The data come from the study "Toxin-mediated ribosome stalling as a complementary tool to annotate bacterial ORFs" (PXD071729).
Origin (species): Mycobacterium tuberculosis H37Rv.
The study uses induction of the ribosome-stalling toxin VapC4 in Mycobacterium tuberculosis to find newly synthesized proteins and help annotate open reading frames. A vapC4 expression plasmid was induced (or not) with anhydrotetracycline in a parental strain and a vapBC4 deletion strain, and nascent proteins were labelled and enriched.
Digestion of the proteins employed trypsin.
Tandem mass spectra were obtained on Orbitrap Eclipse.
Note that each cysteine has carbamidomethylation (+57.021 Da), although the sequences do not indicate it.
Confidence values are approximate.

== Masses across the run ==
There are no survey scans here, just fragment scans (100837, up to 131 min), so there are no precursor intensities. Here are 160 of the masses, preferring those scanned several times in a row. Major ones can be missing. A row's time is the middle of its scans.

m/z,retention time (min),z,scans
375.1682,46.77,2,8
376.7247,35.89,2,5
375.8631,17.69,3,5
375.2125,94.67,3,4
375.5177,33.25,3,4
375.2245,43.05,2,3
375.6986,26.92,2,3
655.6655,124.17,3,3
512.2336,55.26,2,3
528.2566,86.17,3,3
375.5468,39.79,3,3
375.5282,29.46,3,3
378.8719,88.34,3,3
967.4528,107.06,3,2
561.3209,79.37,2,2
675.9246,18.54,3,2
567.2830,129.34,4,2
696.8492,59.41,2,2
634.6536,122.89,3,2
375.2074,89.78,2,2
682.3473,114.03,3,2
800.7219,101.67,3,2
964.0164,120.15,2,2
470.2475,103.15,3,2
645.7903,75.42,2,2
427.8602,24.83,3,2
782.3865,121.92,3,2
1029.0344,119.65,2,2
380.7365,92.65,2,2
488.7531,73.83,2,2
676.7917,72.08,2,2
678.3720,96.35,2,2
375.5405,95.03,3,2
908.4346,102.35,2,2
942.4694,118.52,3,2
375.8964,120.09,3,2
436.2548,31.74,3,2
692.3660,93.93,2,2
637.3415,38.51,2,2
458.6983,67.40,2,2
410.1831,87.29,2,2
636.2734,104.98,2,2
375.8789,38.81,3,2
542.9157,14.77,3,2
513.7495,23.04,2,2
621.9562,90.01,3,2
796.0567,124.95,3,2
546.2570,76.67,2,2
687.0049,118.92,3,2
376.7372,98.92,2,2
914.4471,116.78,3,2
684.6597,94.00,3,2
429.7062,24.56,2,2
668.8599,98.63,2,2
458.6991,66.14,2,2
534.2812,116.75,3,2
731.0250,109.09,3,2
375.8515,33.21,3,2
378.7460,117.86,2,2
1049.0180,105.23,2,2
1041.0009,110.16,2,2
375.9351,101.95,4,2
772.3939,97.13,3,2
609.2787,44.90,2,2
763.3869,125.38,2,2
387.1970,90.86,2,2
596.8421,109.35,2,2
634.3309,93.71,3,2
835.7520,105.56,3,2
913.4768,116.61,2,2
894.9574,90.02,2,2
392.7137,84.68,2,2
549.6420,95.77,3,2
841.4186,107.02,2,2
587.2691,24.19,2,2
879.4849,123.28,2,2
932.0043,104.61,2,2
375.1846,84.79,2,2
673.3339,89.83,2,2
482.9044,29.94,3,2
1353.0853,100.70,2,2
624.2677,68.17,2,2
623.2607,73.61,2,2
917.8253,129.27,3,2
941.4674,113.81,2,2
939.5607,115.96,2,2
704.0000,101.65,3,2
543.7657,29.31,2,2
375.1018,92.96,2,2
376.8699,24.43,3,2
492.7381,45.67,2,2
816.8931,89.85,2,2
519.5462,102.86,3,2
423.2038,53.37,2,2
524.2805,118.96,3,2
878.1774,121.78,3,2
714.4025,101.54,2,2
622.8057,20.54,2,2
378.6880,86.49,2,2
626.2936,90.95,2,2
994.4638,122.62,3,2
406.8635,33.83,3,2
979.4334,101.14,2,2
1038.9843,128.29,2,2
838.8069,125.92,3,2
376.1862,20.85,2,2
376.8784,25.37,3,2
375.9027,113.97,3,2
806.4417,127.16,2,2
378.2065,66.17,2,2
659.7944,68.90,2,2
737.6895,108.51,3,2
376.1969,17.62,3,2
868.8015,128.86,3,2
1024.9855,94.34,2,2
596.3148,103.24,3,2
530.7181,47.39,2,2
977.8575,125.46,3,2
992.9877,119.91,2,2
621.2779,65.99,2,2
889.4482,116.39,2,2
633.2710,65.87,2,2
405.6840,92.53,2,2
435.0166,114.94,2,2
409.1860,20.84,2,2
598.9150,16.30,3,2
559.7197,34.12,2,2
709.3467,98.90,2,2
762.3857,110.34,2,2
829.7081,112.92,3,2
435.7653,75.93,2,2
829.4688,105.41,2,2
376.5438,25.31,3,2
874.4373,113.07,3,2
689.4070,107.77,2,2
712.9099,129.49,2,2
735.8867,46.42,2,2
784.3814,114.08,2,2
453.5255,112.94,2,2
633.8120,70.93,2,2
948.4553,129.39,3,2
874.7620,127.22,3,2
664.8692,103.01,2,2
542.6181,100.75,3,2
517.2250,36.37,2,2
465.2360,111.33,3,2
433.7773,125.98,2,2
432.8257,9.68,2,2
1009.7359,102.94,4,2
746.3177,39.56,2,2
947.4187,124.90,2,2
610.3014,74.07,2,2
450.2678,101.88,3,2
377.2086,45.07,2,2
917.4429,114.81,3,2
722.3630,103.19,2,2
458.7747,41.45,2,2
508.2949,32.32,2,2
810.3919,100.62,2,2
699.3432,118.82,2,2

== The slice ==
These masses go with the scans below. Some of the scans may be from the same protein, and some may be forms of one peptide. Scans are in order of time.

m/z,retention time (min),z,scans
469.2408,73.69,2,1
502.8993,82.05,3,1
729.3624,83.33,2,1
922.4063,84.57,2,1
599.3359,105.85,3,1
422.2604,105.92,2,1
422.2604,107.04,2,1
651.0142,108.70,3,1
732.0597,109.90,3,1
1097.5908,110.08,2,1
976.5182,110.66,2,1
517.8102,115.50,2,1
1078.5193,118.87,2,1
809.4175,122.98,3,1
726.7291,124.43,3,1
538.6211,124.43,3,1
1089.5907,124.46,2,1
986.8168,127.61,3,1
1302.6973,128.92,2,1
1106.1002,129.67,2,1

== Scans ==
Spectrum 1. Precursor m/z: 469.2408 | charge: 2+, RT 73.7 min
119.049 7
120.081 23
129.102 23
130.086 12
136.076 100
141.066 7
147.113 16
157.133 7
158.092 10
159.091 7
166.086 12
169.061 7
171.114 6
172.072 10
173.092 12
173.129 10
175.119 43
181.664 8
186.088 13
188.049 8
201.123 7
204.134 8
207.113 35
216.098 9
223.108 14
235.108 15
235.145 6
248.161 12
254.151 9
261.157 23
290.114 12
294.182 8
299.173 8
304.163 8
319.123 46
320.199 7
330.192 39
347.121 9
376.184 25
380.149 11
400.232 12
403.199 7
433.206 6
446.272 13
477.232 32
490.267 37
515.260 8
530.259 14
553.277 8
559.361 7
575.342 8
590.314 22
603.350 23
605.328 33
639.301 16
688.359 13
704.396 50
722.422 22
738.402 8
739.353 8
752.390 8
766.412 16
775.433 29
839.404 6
Fragment annotation: 136.076 immonium Y, 158.092 y(1)-17, 172.072 b(2), 175.119 y(1), 490.267 y(4), 603.350 y(5), 766.412 y(6)
Candidate: GNYLTVDR (0.99)
Protein: NAD(P)H dehydrogenase (quinone) (lpdA, P9WHH7)

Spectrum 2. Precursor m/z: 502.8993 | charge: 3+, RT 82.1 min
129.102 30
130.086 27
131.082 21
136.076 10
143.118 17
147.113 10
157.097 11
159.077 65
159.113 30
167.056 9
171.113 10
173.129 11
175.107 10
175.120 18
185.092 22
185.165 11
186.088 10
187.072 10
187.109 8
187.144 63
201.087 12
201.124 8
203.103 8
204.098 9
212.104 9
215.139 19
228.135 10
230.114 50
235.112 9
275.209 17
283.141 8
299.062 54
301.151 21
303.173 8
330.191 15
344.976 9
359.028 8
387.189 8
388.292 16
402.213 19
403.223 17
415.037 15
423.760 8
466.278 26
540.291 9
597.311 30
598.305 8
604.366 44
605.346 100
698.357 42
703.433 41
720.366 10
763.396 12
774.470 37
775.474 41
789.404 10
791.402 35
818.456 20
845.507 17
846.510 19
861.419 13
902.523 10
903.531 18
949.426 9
Fragment annotation: 136.076 immonium Y, 175.107 a(2), 175.120 y(1), 185.092 b(2)-18, 203.103 b(2), 403.223 y(3), 540.291 y(4), 597.311 y(5), 698.357 y(6), 861.419 y(7)
Candidate: TTVDDNYTGHVER (0.90)
Protein: Conserved protein (Rv1637c, O06154)
Further peaks fit a co-eluting peptide: TGAAVTDIKK [z=2] - 147.113 y(1), 159.077 b(2), 230.114 b(3), 275.209 y(2), 301.151 b(4), 388.292 y(3), 604.366 y(5), 703.433 y(6), 774.470 y(7), 845.507 y(8)

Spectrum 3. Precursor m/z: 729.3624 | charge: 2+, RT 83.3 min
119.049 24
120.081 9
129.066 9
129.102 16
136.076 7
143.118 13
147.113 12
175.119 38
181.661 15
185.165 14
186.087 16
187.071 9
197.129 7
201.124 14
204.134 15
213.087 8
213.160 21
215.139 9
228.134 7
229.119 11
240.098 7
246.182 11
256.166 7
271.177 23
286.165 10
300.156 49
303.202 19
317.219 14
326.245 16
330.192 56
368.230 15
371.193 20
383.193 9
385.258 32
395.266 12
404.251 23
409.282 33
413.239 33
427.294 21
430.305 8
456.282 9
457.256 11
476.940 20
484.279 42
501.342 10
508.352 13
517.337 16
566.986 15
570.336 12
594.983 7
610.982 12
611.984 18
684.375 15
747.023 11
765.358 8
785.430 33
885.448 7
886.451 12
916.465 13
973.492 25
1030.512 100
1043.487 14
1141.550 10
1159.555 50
Fragment annotation: 129.066 b(2), 175.119 y(1), 186.087 b(3), 228.134 internal GGL, 271.177 y(2)-17, 300.156 internal GLE, 368.230 y(3)-17, 385.258 y(3), 570.336 y(5), 684.375 y(6), 785.430 y(7), 916.465 y(8), 973.492 y(9), 1030.512 y(10), 1141.550 y(11)-18, 1159.555 y(11)
Candidate: AGGLEGGMTNGQPLR (0.99)
Protein: Chorismate synthase (aroC, P9WPY1)

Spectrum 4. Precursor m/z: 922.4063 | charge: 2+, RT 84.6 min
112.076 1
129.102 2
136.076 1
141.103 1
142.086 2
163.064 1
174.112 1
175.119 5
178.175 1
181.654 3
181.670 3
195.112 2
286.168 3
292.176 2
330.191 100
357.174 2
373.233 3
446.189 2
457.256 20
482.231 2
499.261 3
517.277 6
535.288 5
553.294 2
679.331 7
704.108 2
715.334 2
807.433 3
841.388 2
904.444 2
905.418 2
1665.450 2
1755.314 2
Fragment annotation: none
Candidate: no peptide assigned

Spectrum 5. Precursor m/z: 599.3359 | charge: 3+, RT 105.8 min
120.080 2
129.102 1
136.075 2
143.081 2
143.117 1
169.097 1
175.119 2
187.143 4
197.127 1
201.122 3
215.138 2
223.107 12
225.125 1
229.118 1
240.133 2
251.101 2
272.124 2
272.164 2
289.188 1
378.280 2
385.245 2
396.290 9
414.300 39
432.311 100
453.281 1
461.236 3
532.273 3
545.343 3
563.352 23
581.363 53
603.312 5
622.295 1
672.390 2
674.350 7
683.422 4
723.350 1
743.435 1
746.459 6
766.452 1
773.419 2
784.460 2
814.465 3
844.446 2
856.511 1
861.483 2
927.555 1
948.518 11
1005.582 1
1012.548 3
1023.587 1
Fragment annotation: 129.102 y(1)-18, 187.143 a(2), 197.127 b(2)-18, 201.122 y(2)-17, 215.138 b(2), 272.164 b(3), 289.188 y(3), 385.245 b(4), 461.236 y(5), 532.273 y(6), 603.312 y(7), 674.350 y(8), 766.452 b(9)-18, 773.419 y(9), 784.460 b(9), 844.446 y(10), 1005.582 b(12)-18, 1012.548 y(12), 1023.587 b(12)
Candidate: TLGLIGSAAPAAVAAAGDAAK (0.90)
Protein: PPE family protein PPE26 (PPE26, Q79FK6)

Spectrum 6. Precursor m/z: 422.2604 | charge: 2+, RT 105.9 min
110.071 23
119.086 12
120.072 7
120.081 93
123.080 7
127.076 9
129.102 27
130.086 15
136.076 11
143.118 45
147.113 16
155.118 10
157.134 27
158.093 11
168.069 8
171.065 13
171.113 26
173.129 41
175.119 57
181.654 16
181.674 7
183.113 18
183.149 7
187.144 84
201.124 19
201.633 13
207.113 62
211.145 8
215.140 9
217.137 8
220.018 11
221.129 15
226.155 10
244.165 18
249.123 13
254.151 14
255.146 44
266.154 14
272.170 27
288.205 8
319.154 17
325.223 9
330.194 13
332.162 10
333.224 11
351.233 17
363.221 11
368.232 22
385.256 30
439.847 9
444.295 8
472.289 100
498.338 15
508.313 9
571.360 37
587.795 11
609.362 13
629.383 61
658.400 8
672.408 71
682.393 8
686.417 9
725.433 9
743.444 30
Fragment annotation: 158.093 y(1)-17, 175.119 y(1), 187.144 a(2), 215.140 b(2), 288.205 y(2), 363.221 y(6)-17^2, 368.232 y(3)-17, 385.256 y(3), 498.338 y(4), 629.383 y(5), 725.433 y(6)-17
Candidate: TIMLPLR (0.90)
Protein: NAD(P)H dehydrogenase (quinone) (lpdA, P9WHH7)
Further peaks fit a co-eluting peptide: VATVSLPR [z=2] - 171.113 b(2), 272.170 y(2), 472.289 y(4), 571.360 y(5), 672.408 y(6), 743.444 y(7)

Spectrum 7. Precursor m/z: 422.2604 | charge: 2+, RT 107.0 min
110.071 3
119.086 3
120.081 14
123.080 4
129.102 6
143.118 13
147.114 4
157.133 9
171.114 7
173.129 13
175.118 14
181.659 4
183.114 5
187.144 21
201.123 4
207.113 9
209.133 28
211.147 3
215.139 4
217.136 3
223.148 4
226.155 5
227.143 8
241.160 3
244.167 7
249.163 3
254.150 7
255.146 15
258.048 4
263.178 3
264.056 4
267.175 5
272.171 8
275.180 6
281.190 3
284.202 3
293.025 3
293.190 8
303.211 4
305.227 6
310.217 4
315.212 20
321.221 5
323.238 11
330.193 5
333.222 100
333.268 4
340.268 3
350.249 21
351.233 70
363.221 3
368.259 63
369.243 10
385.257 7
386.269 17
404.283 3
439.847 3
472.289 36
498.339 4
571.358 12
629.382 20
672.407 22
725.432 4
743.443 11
Fragment annotation: 143.118 a(2), 171.114 b(2), 175.118 y(1), 244.167 a(3), 254.150 b(3)-18, 255.146 y(2)-17, 272.171 y(2), 363.221 y(7)-18^2, 385.257 y(3), 472.289 y(4), 571.358 y(5), 672.407 y(6), 725.432 y(7)-18, 743.443 y(7)
Candidate: VATVSLPR picked at isotope +1 (0.90)
Protein: Trypsin (P00761, Sus scrofa), a common contaminant

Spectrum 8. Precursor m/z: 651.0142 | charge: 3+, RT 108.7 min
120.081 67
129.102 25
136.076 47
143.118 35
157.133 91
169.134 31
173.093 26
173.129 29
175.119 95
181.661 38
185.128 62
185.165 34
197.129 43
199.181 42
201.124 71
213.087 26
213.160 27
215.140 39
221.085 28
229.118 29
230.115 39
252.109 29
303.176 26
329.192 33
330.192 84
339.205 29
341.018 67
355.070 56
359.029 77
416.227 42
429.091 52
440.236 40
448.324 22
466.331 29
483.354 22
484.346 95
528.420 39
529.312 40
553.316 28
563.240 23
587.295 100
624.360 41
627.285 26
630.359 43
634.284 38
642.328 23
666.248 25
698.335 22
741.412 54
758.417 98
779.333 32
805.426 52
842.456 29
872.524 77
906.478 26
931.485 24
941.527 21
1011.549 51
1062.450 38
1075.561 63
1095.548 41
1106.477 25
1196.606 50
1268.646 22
Fragment annotation: 157.133 a(2), 175.119 y(1), 185.128 b(2), 303.176 y(2), 339.205 b(4)-18, 440.236 y(3), 553.316 y(4), 624.360 y(5), 906.478 y(8)-17, 931.485 y(18)-18^2, 1095.548 y(10), 1196.606 y(11)
Candidate: ALATVDLATGDEAVAIHQR (0.90)
Protein: Chorismate synthase (aroC, P9WPY1)

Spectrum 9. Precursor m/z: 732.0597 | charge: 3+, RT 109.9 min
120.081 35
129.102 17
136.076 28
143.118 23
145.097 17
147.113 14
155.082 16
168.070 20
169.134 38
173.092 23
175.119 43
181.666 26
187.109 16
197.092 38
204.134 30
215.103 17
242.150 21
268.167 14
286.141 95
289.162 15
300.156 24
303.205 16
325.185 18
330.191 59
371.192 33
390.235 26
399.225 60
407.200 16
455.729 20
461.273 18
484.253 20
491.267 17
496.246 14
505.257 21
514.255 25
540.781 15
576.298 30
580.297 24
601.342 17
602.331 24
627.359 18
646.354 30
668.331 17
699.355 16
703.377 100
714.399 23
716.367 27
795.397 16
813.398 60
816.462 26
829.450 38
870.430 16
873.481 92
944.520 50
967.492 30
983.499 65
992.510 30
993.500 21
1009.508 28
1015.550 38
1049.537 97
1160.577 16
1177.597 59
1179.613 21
Fragment annotation: 129.102 y(1)-18, 143.118 a(2), 147.113 y(1), 187.109 y(2)-17, 204.134 y(2), 242.150 internal VAA, 268.167 b(3), 303.205 y(3), 325.185 b(4), 390.235 y(4), 461.273 y(5), 646.354 y(7), 699.355 b(8), 703.377 y(8), 816.462 y(9), 873.481 y(10), 944.520 y(11), 983.499 b(12), 1015.550 y(12), 1179.613 b(14)
Candidate: GLPGLGGM(ox)LGGGPVAAGLGNAASVGK (0.99)
Protein: PPE family protein PPE26 (PPE26, Q79FK6)

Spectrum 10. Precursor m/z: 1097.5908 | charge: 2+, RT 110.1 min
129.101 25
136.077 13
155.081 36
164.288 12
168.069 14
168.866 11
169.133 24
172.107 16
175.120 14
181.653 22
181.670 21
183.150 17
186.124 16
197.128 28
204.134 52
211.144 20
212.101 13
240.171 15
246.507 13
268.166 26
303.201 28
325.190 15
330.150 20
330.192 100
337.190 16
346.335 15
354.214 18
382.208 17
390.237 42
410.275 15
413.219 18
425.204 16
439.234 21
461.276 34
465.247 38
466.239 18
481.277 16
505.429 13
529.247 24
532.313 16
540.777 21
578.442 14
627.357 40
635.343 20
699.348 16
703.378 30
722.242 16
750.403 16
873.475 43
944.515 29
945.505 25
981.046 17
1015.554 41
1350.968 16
Same neutral mass as scan 9, in a different charge state and at about the same time. Shared peaks include that scan's y(2), y(3), y(4), y(5), y(8), y(10), y(11) and y(12).
Fragment annotation: 129.101 y(1)-18, 186.124 y(2)-18, 204.134 y(2), 212.101 internal GGP, 240.171 a(3), 268.166 b(3), 303.201 y(3), 325.190 b(4), 382.208 internal PGLGG, 390.237 y(4), 461.276 y(5), 529.247 internal PGLGGM(ox), 532.313 y(6), 699.348 b(8), 703.378 y(8), 873.475 y(10), 944.515 y(11), 1015.554 y(12)
Candidate: GLPGLGGM(ox)LGGGPVAAGLGNAASVGK (0.90)
Protein: PPE family protein PPE26 (PPE26, Q79FK6)

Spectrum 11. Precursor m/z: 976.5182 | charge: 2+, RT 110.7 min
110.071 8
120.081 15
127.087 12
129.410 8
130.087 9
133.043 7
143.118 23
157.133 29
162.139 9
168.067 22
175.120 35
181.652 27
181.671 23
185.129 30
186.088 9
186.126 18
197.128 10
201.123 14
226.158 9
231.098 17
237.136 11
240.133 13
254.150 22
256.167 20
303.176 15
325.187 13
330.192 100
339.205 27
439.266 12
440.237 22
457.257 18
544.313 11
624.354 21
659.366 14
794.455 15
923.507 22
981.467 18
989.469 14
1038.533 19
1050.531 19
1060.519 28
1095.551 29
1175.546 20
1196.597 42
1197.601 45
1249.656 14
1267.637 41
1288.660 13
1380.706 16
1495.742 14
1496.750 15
Fragment annotation: 110.071 immonium H, 157.133 a(2), 175.120 y(1), 185.129 b(2), 256.167 b(3), 303.176 y(2), 339.205 b(4)-18, 440.237 y(3), 624.354 y(5), 794.455 y(7), 923.507 y(8), 1038.533 y(9), 1095.551 y(10), 1196.597 y(11), 1197.601 y(11) M+1, 1267.637 y(12), 1380.706 y(13), 1495.742 y(14), 1496.750 y(14) M+1
Candidate: ALATVDLATGDEAVAIHQR picked at isotope +1 (0.99)
Protein: Chorismate synthase (aroC, P9WPY1)

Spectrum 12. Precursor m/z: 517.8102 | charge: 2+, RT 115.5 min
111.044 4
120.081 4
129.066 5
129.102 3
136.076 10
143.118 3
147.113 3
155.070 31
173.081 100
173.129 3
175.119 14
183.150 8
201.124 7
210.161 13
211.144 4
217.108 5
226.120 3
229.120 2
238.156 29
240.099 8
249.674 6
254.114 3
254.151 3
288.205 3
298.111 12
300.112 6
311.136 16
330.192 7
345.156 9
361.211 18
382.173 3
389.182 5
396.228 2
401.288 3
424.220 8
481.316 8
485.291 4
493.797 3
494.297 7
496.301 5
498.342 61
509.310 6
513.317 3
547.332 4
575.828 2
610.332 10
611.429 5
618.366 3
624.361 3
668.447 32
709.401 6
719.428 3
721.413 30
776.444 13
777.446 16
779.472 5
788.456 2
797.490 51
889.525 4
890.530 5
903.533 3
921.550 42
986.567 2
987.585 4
Fragment annotation: 173.129 a(2), 175.119 y(1), 201.124 b(2), 361.211 y(6)^2, 496.301 y(4), 624.361 y(5), 721.413 y(6)
Candidate: ISLPQIHAR (0.90)
Protein: NAD(P)H dehydrogenase (quinone) (lpdA, P9WHH7)

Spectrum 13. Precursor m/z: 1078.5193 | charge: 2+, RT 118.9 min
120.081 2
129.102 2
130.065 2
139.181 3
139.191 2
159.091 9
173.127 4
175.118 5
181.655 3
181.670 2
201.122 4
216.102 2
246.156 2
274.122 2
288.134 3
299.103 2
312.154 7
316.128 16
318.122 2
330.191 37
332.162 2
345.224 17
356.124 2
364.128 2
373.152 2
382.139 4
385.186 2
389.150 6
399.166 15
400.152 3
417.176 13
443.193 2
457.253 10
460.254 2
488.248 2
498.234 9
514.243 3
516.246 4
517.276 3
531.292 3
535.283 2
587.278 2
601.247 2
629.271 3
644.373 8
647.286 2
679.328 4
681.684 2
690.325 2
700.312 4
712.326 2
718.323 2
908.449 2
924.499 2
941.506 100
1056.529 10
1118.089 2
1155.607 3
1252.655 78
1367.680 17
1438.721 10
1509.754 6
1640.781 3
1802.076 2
Fragment annotation: 159.091 immonium W, 173.127 internal TV-28, 175.118 y(1), 201.122 internal TV, 246.156 y(2), 274.122 internal MAA, 288.134 a(2), 312.154 internal DPV, 316.128 b(2), 332.162 internal TVM, 345.224 y(3), 389.150 internal MAAD, 399.166 b(3)-18, 417.176 b(3), 460.254 y(4), 488.248 a(4), 498.234 b(4)-18, 516.246 b(4), 531.292 y(5), 629.271 b(5)-18, 644.373 y(6), 647.286 b(5), 690.325 a(6), 700.312 b(6)-18, 718.323 b(6), 941.506 y(9), 1056.529 y(10), 1155.607 y(11), 1252.655 y(12), 1367.680 y(13), 1438.721 y(14), 1509.754 y(15), 1640.781 y(16)
Candidate: WETVMAADPVDPAELADVAR (0.99)
Protein: Chorismate synthase (aroC, P9WPY1)

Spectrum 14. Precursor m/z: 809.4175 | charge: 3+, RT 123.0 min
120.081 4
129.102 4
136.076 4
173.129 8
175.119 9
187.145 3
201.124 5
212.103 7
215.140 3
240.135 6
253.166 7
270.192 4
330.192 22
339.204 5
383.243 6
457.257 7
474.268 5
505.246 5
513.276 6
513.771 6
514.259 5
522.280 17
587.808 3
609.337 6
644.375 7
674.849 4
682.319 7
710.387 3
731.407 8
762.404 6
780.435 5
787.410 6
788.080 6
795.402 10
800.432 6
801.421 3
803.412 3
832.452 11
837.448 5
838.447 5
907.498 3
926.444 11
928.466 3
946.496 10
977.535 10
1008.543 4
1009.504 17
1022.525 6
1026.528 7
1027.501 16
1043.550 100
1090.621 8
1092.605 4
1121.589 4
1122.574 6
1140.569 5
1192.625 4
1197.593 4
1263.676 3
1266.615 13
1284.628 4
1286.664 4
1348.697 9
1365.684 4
Fragment annotation: 173.129 a(2), 175.119 y(1), 187.145 internal TI-28, 201.124 b(2), 212.103 internal PN, 215.140 internal TI, 474.268 y(4), 505.246 b(10)-18^2, 513.276 y(10)-18^2, 513.771 y(10)-17^2, 522.280 y(10)^2, 644.375 y(6), 682.319 b(7), 731.407 y(7), 795.402 b(8), 803.412 precursor-18^3, 832.452 y(8), 926.444 b(9), 946.496 y(9), 1026.528 y(10)-17, 1027.501 b(10), 1043.550 y(10), 1122.574 b(11)-18, 1140.569 b(11), 1197.593 b(12), 1266.615 b(13)-18, 1284.628 b(13), 1286.664 y(13), 1365.684 b(14)-18
Candidate: TVEGSHALMTIGSVPNTSGLGLER (0.99)
Protein: NAD(P)H dehydrogenase (quinone) (lpdA, P9WHH7)
Further peaks fit a co-eluting peptide: LRPQLGDLDTIGYR [z=2] - 270.192 b(2), 609.337 y(5), 780.435 b(7), 837.448 y(7), 1008.543 b(9)

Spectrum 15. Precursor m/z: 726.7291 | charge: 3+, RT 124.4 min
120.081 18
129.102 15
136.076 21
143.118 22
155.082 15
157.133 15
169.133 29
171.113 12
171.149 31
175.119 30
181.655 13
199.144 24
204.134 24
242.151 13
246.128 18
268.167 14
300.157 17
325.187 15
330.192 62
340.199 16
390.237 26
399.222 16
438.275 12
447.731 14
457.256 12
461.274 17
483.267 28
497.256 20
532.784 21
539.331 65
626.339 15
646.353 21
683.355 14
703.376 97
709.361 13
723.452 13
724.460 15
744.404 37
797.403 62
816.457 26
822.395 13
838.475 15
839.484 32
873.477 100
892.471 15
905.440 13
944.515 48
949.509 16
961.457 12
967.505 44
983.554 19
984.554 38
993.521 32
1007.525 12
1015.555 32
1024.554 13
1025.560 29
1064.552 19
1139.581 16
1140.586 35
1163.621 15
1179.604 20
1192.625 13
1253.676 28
Against scan 9, the neutral mass is about 15.99 Da lighter. Recurring here: that scan's y(4), y(5), y(7), y(8), y(9), y(10), y(11) and y(12). Shifted by that mass: scan 9's b(8) to 683.355, b(12) to 967.505, b(14) to 1163.621.
Fragment annotation: 129.102 y(1)-18, 143.118 a(2), 171.113 b(2), 204.134 y(2), 242.151 internal VAA, 268.167 b(3), 325.187 b(4), 390.237 y(4), 438.275 b(5), 461.274 y(5), 626.339 y(15)-17^2, 646.353 y(7), 683.355 b(8), 703.376 y(8), 816.457 y(9), 873.477 y(10), 892.471 b(11)-18, 944.515 y(11), 967.505 b(12), 1015.555 y(12), 1064.552 b(13), 1163.621 b(14)
Candidate: GLPGLGGMLGGGPVAAGLGNAASVGK (0.99)
Protein: PPE family protein PPE26 (PPE26, Q79FK6)

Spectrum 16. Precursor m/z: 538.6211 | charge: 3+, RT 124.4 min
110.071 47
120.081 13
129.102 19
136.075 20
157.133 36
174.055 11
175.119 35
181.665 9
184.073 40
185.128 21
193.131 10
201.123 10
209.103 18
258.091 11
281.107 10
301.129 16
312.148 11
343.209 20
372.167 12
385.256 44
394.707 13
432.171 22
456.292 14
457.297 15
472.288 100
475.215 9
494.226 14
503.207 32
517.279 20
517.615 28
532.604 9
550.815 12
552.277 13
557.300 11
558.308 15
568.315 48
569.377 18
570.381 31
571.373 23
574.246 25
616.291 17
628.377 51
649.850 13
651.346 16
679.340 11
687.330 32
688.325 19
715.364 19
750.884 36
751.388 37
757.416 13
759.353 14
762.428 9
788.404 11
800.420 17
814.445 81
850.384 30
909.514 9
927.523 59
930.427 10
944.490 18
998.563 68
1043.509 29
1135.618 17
Fragment annotation: 110.071 immonium H, 136.075 immonium Y, 157.133 a(2), 175.119 y(1), 185.128 b(2), 193.131 y(3)^2, 209.103 internal HA, 301.129 internal YH, 372.167 internal YHA, 385.256 y(3), 432.171 internal MYH, 472.288 y(4), 503.207 internal AMYH, 568.315 y(11)^2, 616.291 b(5), 628.377 y(6), 649.850 y(12)^2, 687.330 b(6), 715.364 y(13)^2, 750.884 y(14)^2, 751.388 y(14)^2 M+1, 757.416 y(7), 800.420 b(7), 814.445 y(8), 909.514 y(9)-18, 927.523 y(9), 998.563 y(10), 1043.509 b(10), 1135.618 y(11)
Candidate: IAMYHALGEGVSPIR (0.99)
Protein: NAD(P)H dehydrogenase (quinone) (lpdA, P9WHH7)
Further peaks fit a co-eluting peptide: SREALIESGVLIPAR [z=3] - 343.209 y(3), 456.292 y(4), 557.300 b(5), 569.377 y(5)

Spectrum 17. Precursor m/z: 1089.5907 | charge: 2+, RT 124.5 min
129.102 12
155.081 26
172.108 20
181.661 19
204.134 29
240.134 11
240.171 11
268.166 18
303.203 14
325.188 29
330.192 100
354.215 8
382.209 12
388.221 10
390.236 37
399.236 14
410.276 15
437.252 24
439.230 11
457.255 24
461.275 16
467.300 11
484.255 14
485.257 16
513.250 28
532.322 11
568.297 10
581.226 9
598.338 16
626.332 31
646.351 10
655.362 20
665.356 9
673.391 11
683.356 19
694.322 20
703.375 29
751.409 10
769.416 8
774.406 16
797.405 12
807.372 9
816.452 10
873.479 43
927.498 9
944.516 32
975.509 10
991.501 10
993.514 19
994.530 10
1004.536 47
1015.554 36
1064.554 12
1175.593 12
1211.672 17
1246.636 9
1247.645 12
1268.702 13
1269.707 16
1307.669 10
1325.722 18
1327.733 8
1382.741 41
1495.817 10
The same neutral mass as scan 15, at another charge and at about the same time. Recurring here: that scan's y(4), y(5), y(7), y(8), y(9), y(10), y(11) and y(12).
Fragment annotation: 129.102 y(1)-18, 155.081 internal PG, 204.134 y(2), 240.171 a(3), 268.166 b(3), 303.203 y(3), 325.188 b(4), 382.209 internal PGLGG, 390.236 y(4), 461.275 y(5), 513.250 internal PGLGGM, 626.332 y(15)-17^2, 646.351 y(7), 655.362 a(8), 683.356 b(8), 703.375 y(8), 816.452 y(9), 873.479 y(10), 927.498 y(22)^2, 944.516 y(11), 1004.536 y(24)^2, 1015.554 y(12), 1064.554 b(13), 1211.672 y(14), 1268.702 y(15), 1269.707 y(15) M+1, 1325.722 y(16), 1382.741 y(17), 1495.817 y(18)
Candidate: GLPGLGGMLGGGPVAAGLGNAASVGK (0.99)
Protein: PPE family protein PPE26 (PPE26, Q79FK6)

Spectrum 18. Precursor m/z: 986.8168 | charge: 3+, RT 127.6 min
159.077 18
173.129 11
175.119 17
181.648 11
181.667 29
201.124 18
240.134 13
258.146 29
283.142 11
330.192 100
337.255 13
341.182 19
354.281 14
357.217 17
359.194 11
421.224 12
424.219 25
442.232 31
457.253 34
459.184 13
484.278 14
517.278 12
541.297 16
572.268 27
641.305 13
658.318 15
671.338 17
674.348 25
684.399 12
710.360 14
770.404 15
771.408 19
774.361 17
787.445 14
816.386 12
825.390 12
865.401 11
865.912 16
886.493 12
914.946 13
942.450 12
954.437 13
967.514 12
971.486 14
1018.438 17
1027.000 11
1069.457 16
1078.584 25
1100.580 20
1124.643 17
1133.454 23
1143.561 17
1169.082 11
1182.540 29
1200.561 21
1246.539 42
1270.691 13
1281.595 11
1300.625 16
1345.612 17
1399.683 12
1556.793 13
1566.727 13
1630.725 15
Fragment annotation: 159.077 b(2), 175.119 y(1), 240.134 b(3)-18, 258.146 b(3), 341.182 b(4)-18, 359.194 b(4), 421.224 y(3), 442.232 b(5)-18, 541.297 b(6)-18, 674.348 b(7), 710.360 y(6)-64, 774.361 y(6), 825.390 y(7)-64, 865.401 y(15)^2, 914.946 y(16)^2, 954.437 y(8)-64, 971.486 y(17)^2, 1018.438 y(8), 1027.000 y(18)-17^2, 1069.457 y(9)-64, 1133.454 y(9), 1182.540 y(10)-64, 1200.561 y(22)^2, 1246.539 y(10), 1300.625 y(24)^2, 1345.612 y(11), 1630.725 y(14)
Candidate: TGVTTVDSGAQLVVGDLVLDEDSHEVM(ox)R (0.99)
Protein: Probable transcriptional regulatory protein TcrX (tcrX, O69730)

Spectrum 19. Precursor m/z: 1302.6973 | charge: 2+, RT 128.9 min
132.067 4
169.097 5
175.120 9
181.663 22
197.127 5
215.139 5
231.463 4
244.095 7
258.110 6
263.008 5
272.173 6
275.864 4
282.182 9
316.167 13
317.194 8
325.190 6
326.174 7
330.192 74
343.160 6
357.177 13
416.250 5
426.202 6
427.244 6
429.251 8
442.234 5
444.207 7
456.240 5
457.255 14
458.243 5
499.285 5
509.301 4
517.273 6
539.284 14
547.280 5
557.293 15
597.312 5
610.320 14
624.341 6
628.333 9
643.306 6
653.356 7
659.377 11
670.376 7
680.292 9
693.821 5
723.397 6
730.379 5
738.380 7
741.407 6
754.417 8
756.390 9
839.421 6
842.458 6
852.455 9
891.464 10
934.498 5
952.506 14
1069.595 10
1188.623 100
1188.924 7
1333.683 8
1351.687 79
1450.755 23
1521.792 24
Fragment annotation: 175.120 y(1), 197.127 b(2)-18, 215.139 b(2), 244.095 internal NE, 317.194 y(3), 343.160 internal VNE, 357.177 internal NEL, 444.207 internal TVNE, 539.284 b(5)-18, 547.280 y(5), 557.293 b(5), 653.356 b(6)-17, 670.376 b(6), 723.397 b(7)-18, 730.379 y(7)-17, 741.407 b(7), 852.455 b(8)-17, 891.464 y(9), 952.506 b(9)-18, 1188.623 y(12), 1333.683 y(13)-18, 1351.687 y(13), 1450.755 y(14), 1521.792 y(15)
Candidate: ITVNELAQTLAVYPSLSGSITEAAR (0.99)
Protein: NAD(P)H dehydrogenase (quinone) (lpdA, P9WHH7)

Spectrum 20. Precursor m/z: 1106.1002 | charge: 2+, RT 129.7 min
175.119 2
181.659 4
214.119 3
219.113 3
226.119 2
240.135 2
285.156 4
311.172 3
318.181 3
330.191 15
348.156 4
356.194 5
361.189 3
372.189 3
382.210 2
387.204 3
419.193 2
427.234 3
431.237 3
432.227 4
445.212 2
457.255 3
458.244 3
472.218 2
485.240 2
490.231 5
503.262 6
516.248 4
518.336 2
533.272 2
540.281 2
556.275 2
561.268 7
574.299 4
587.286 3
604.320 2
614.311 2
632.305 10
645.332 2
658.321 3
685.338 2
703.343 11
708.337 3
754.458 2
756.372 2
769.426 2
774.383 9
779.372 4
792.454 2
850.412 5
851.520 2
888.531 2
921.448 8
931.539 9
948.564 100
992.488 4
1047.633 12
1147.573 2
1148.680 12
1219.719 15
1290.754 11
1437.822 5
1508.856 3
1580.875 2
Fragment annotation: 175.119 y(1), 214.119 b(3), 219.113 internal AF, 285.156 b(4), 348.156 internal AFE, 356.194 b(5), 361.189 internal AAAF, 419.193 internal AAFE, 431.237 y(4), 503.262 b(6), 518.336 internal PPPLI, 632.305 b(7), 685.338 b(8)-18, 703.343 b(8), 754.458 y(7), 756.372 b(9)-18, 774.383 b(9), 921.448 b(10), 931.539 y(9)-17, 948.564 y(9), 992.488 b(11), 1047.633 y(10), 1148.680 y(11), 1219.719 y(12), 1290.754 y(13), 1437.822 y(14), 1508.856 y(15)
Candidate: AAAAAFEAAFAATVPPPLIAANR (0.99)
Protein: PPE family protein PPE26 (PPE26, Q79FK6)

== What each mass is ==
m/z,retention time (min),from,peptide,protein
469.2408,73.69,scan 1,GNYLTVDR,lpdA
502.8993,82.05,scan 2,TTVDDNYTGHVER,Conserved protein (O06154)
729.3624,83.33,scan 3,AGGLEGGMTNGQPLR,aroC
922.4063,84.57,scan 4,not assigned,-
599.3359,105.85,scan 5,TLGLIGSAAPAAVAAAGDAAK,PPE26
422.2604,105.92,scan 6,TIMLPLR,lpdA
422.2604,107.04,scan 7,VATVSLPR picked at isotope +1,"Trypsin (P00761) of Sus scrofa, a contaminant"
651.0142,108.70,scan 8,ALATVDLATGDEAVAIHQR,aroC
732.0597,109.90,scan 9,GLPGLGGM(ox)LGGGPVAAGLGNAASVGK,PPE26
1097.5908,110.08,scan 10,GLPGLGGM(ox)LGGGPVAAGLGNAASVGK,PPE26
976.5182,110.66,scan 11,ALATVDLATGDEAVAIHQR picked at isotope +1,aroC
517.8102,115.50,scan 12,ISLPQIHAR,lpdA
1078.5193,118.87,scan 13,WETVMAADPVDPAELADVAR,aroC
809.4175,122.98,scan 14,TVEGSHALMTIGSVPNTSGLGLER,lpdA
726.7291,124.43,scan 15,GLPGLGGMLGGGPVAAGLGNAASVGK,PPE26
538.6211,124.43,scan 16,IAMYHALGEGVSPIR,lpdA
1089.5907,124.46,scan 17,GLPGLGGMLGGGPVAAGLGNAASVGK,PPE26
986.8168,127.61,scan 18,TGVTTVDSGAQLVVGDLVLDEDSHEVM(ox)R,tcrX
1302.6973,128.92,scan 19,ITVNELAQTLAVYPSLSGSITEAAR,lpdA
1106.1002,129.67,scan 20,AAAAAFEAAFAATVPPPLIAANR,PPE26

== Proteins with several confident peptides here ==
- Scans 1, 6, 12, 14, 16 and 19: 6 peptides of NAD(P)H dehydrogenase (quinone) (lpdA, P9WHH7). These scans cover residues 81-89, 265-288, 296-303, 334-348, 381-387 and 438-462 of its 493 residues.
- Scans 3, 8, 11 and 13: 3 peptides of Chorismate synthase (aroC, P9WPY1). These scans cover residues 85-104, 295-309 and 323-341 of its 401 residues.
- Scans 5, 9, 10, 15, 17 and 20: 3 peptides of PPE family protein PPE26 (PPE26, Q79FK6). These scans cover residues 92-114 and 277-323 of its 393 residues.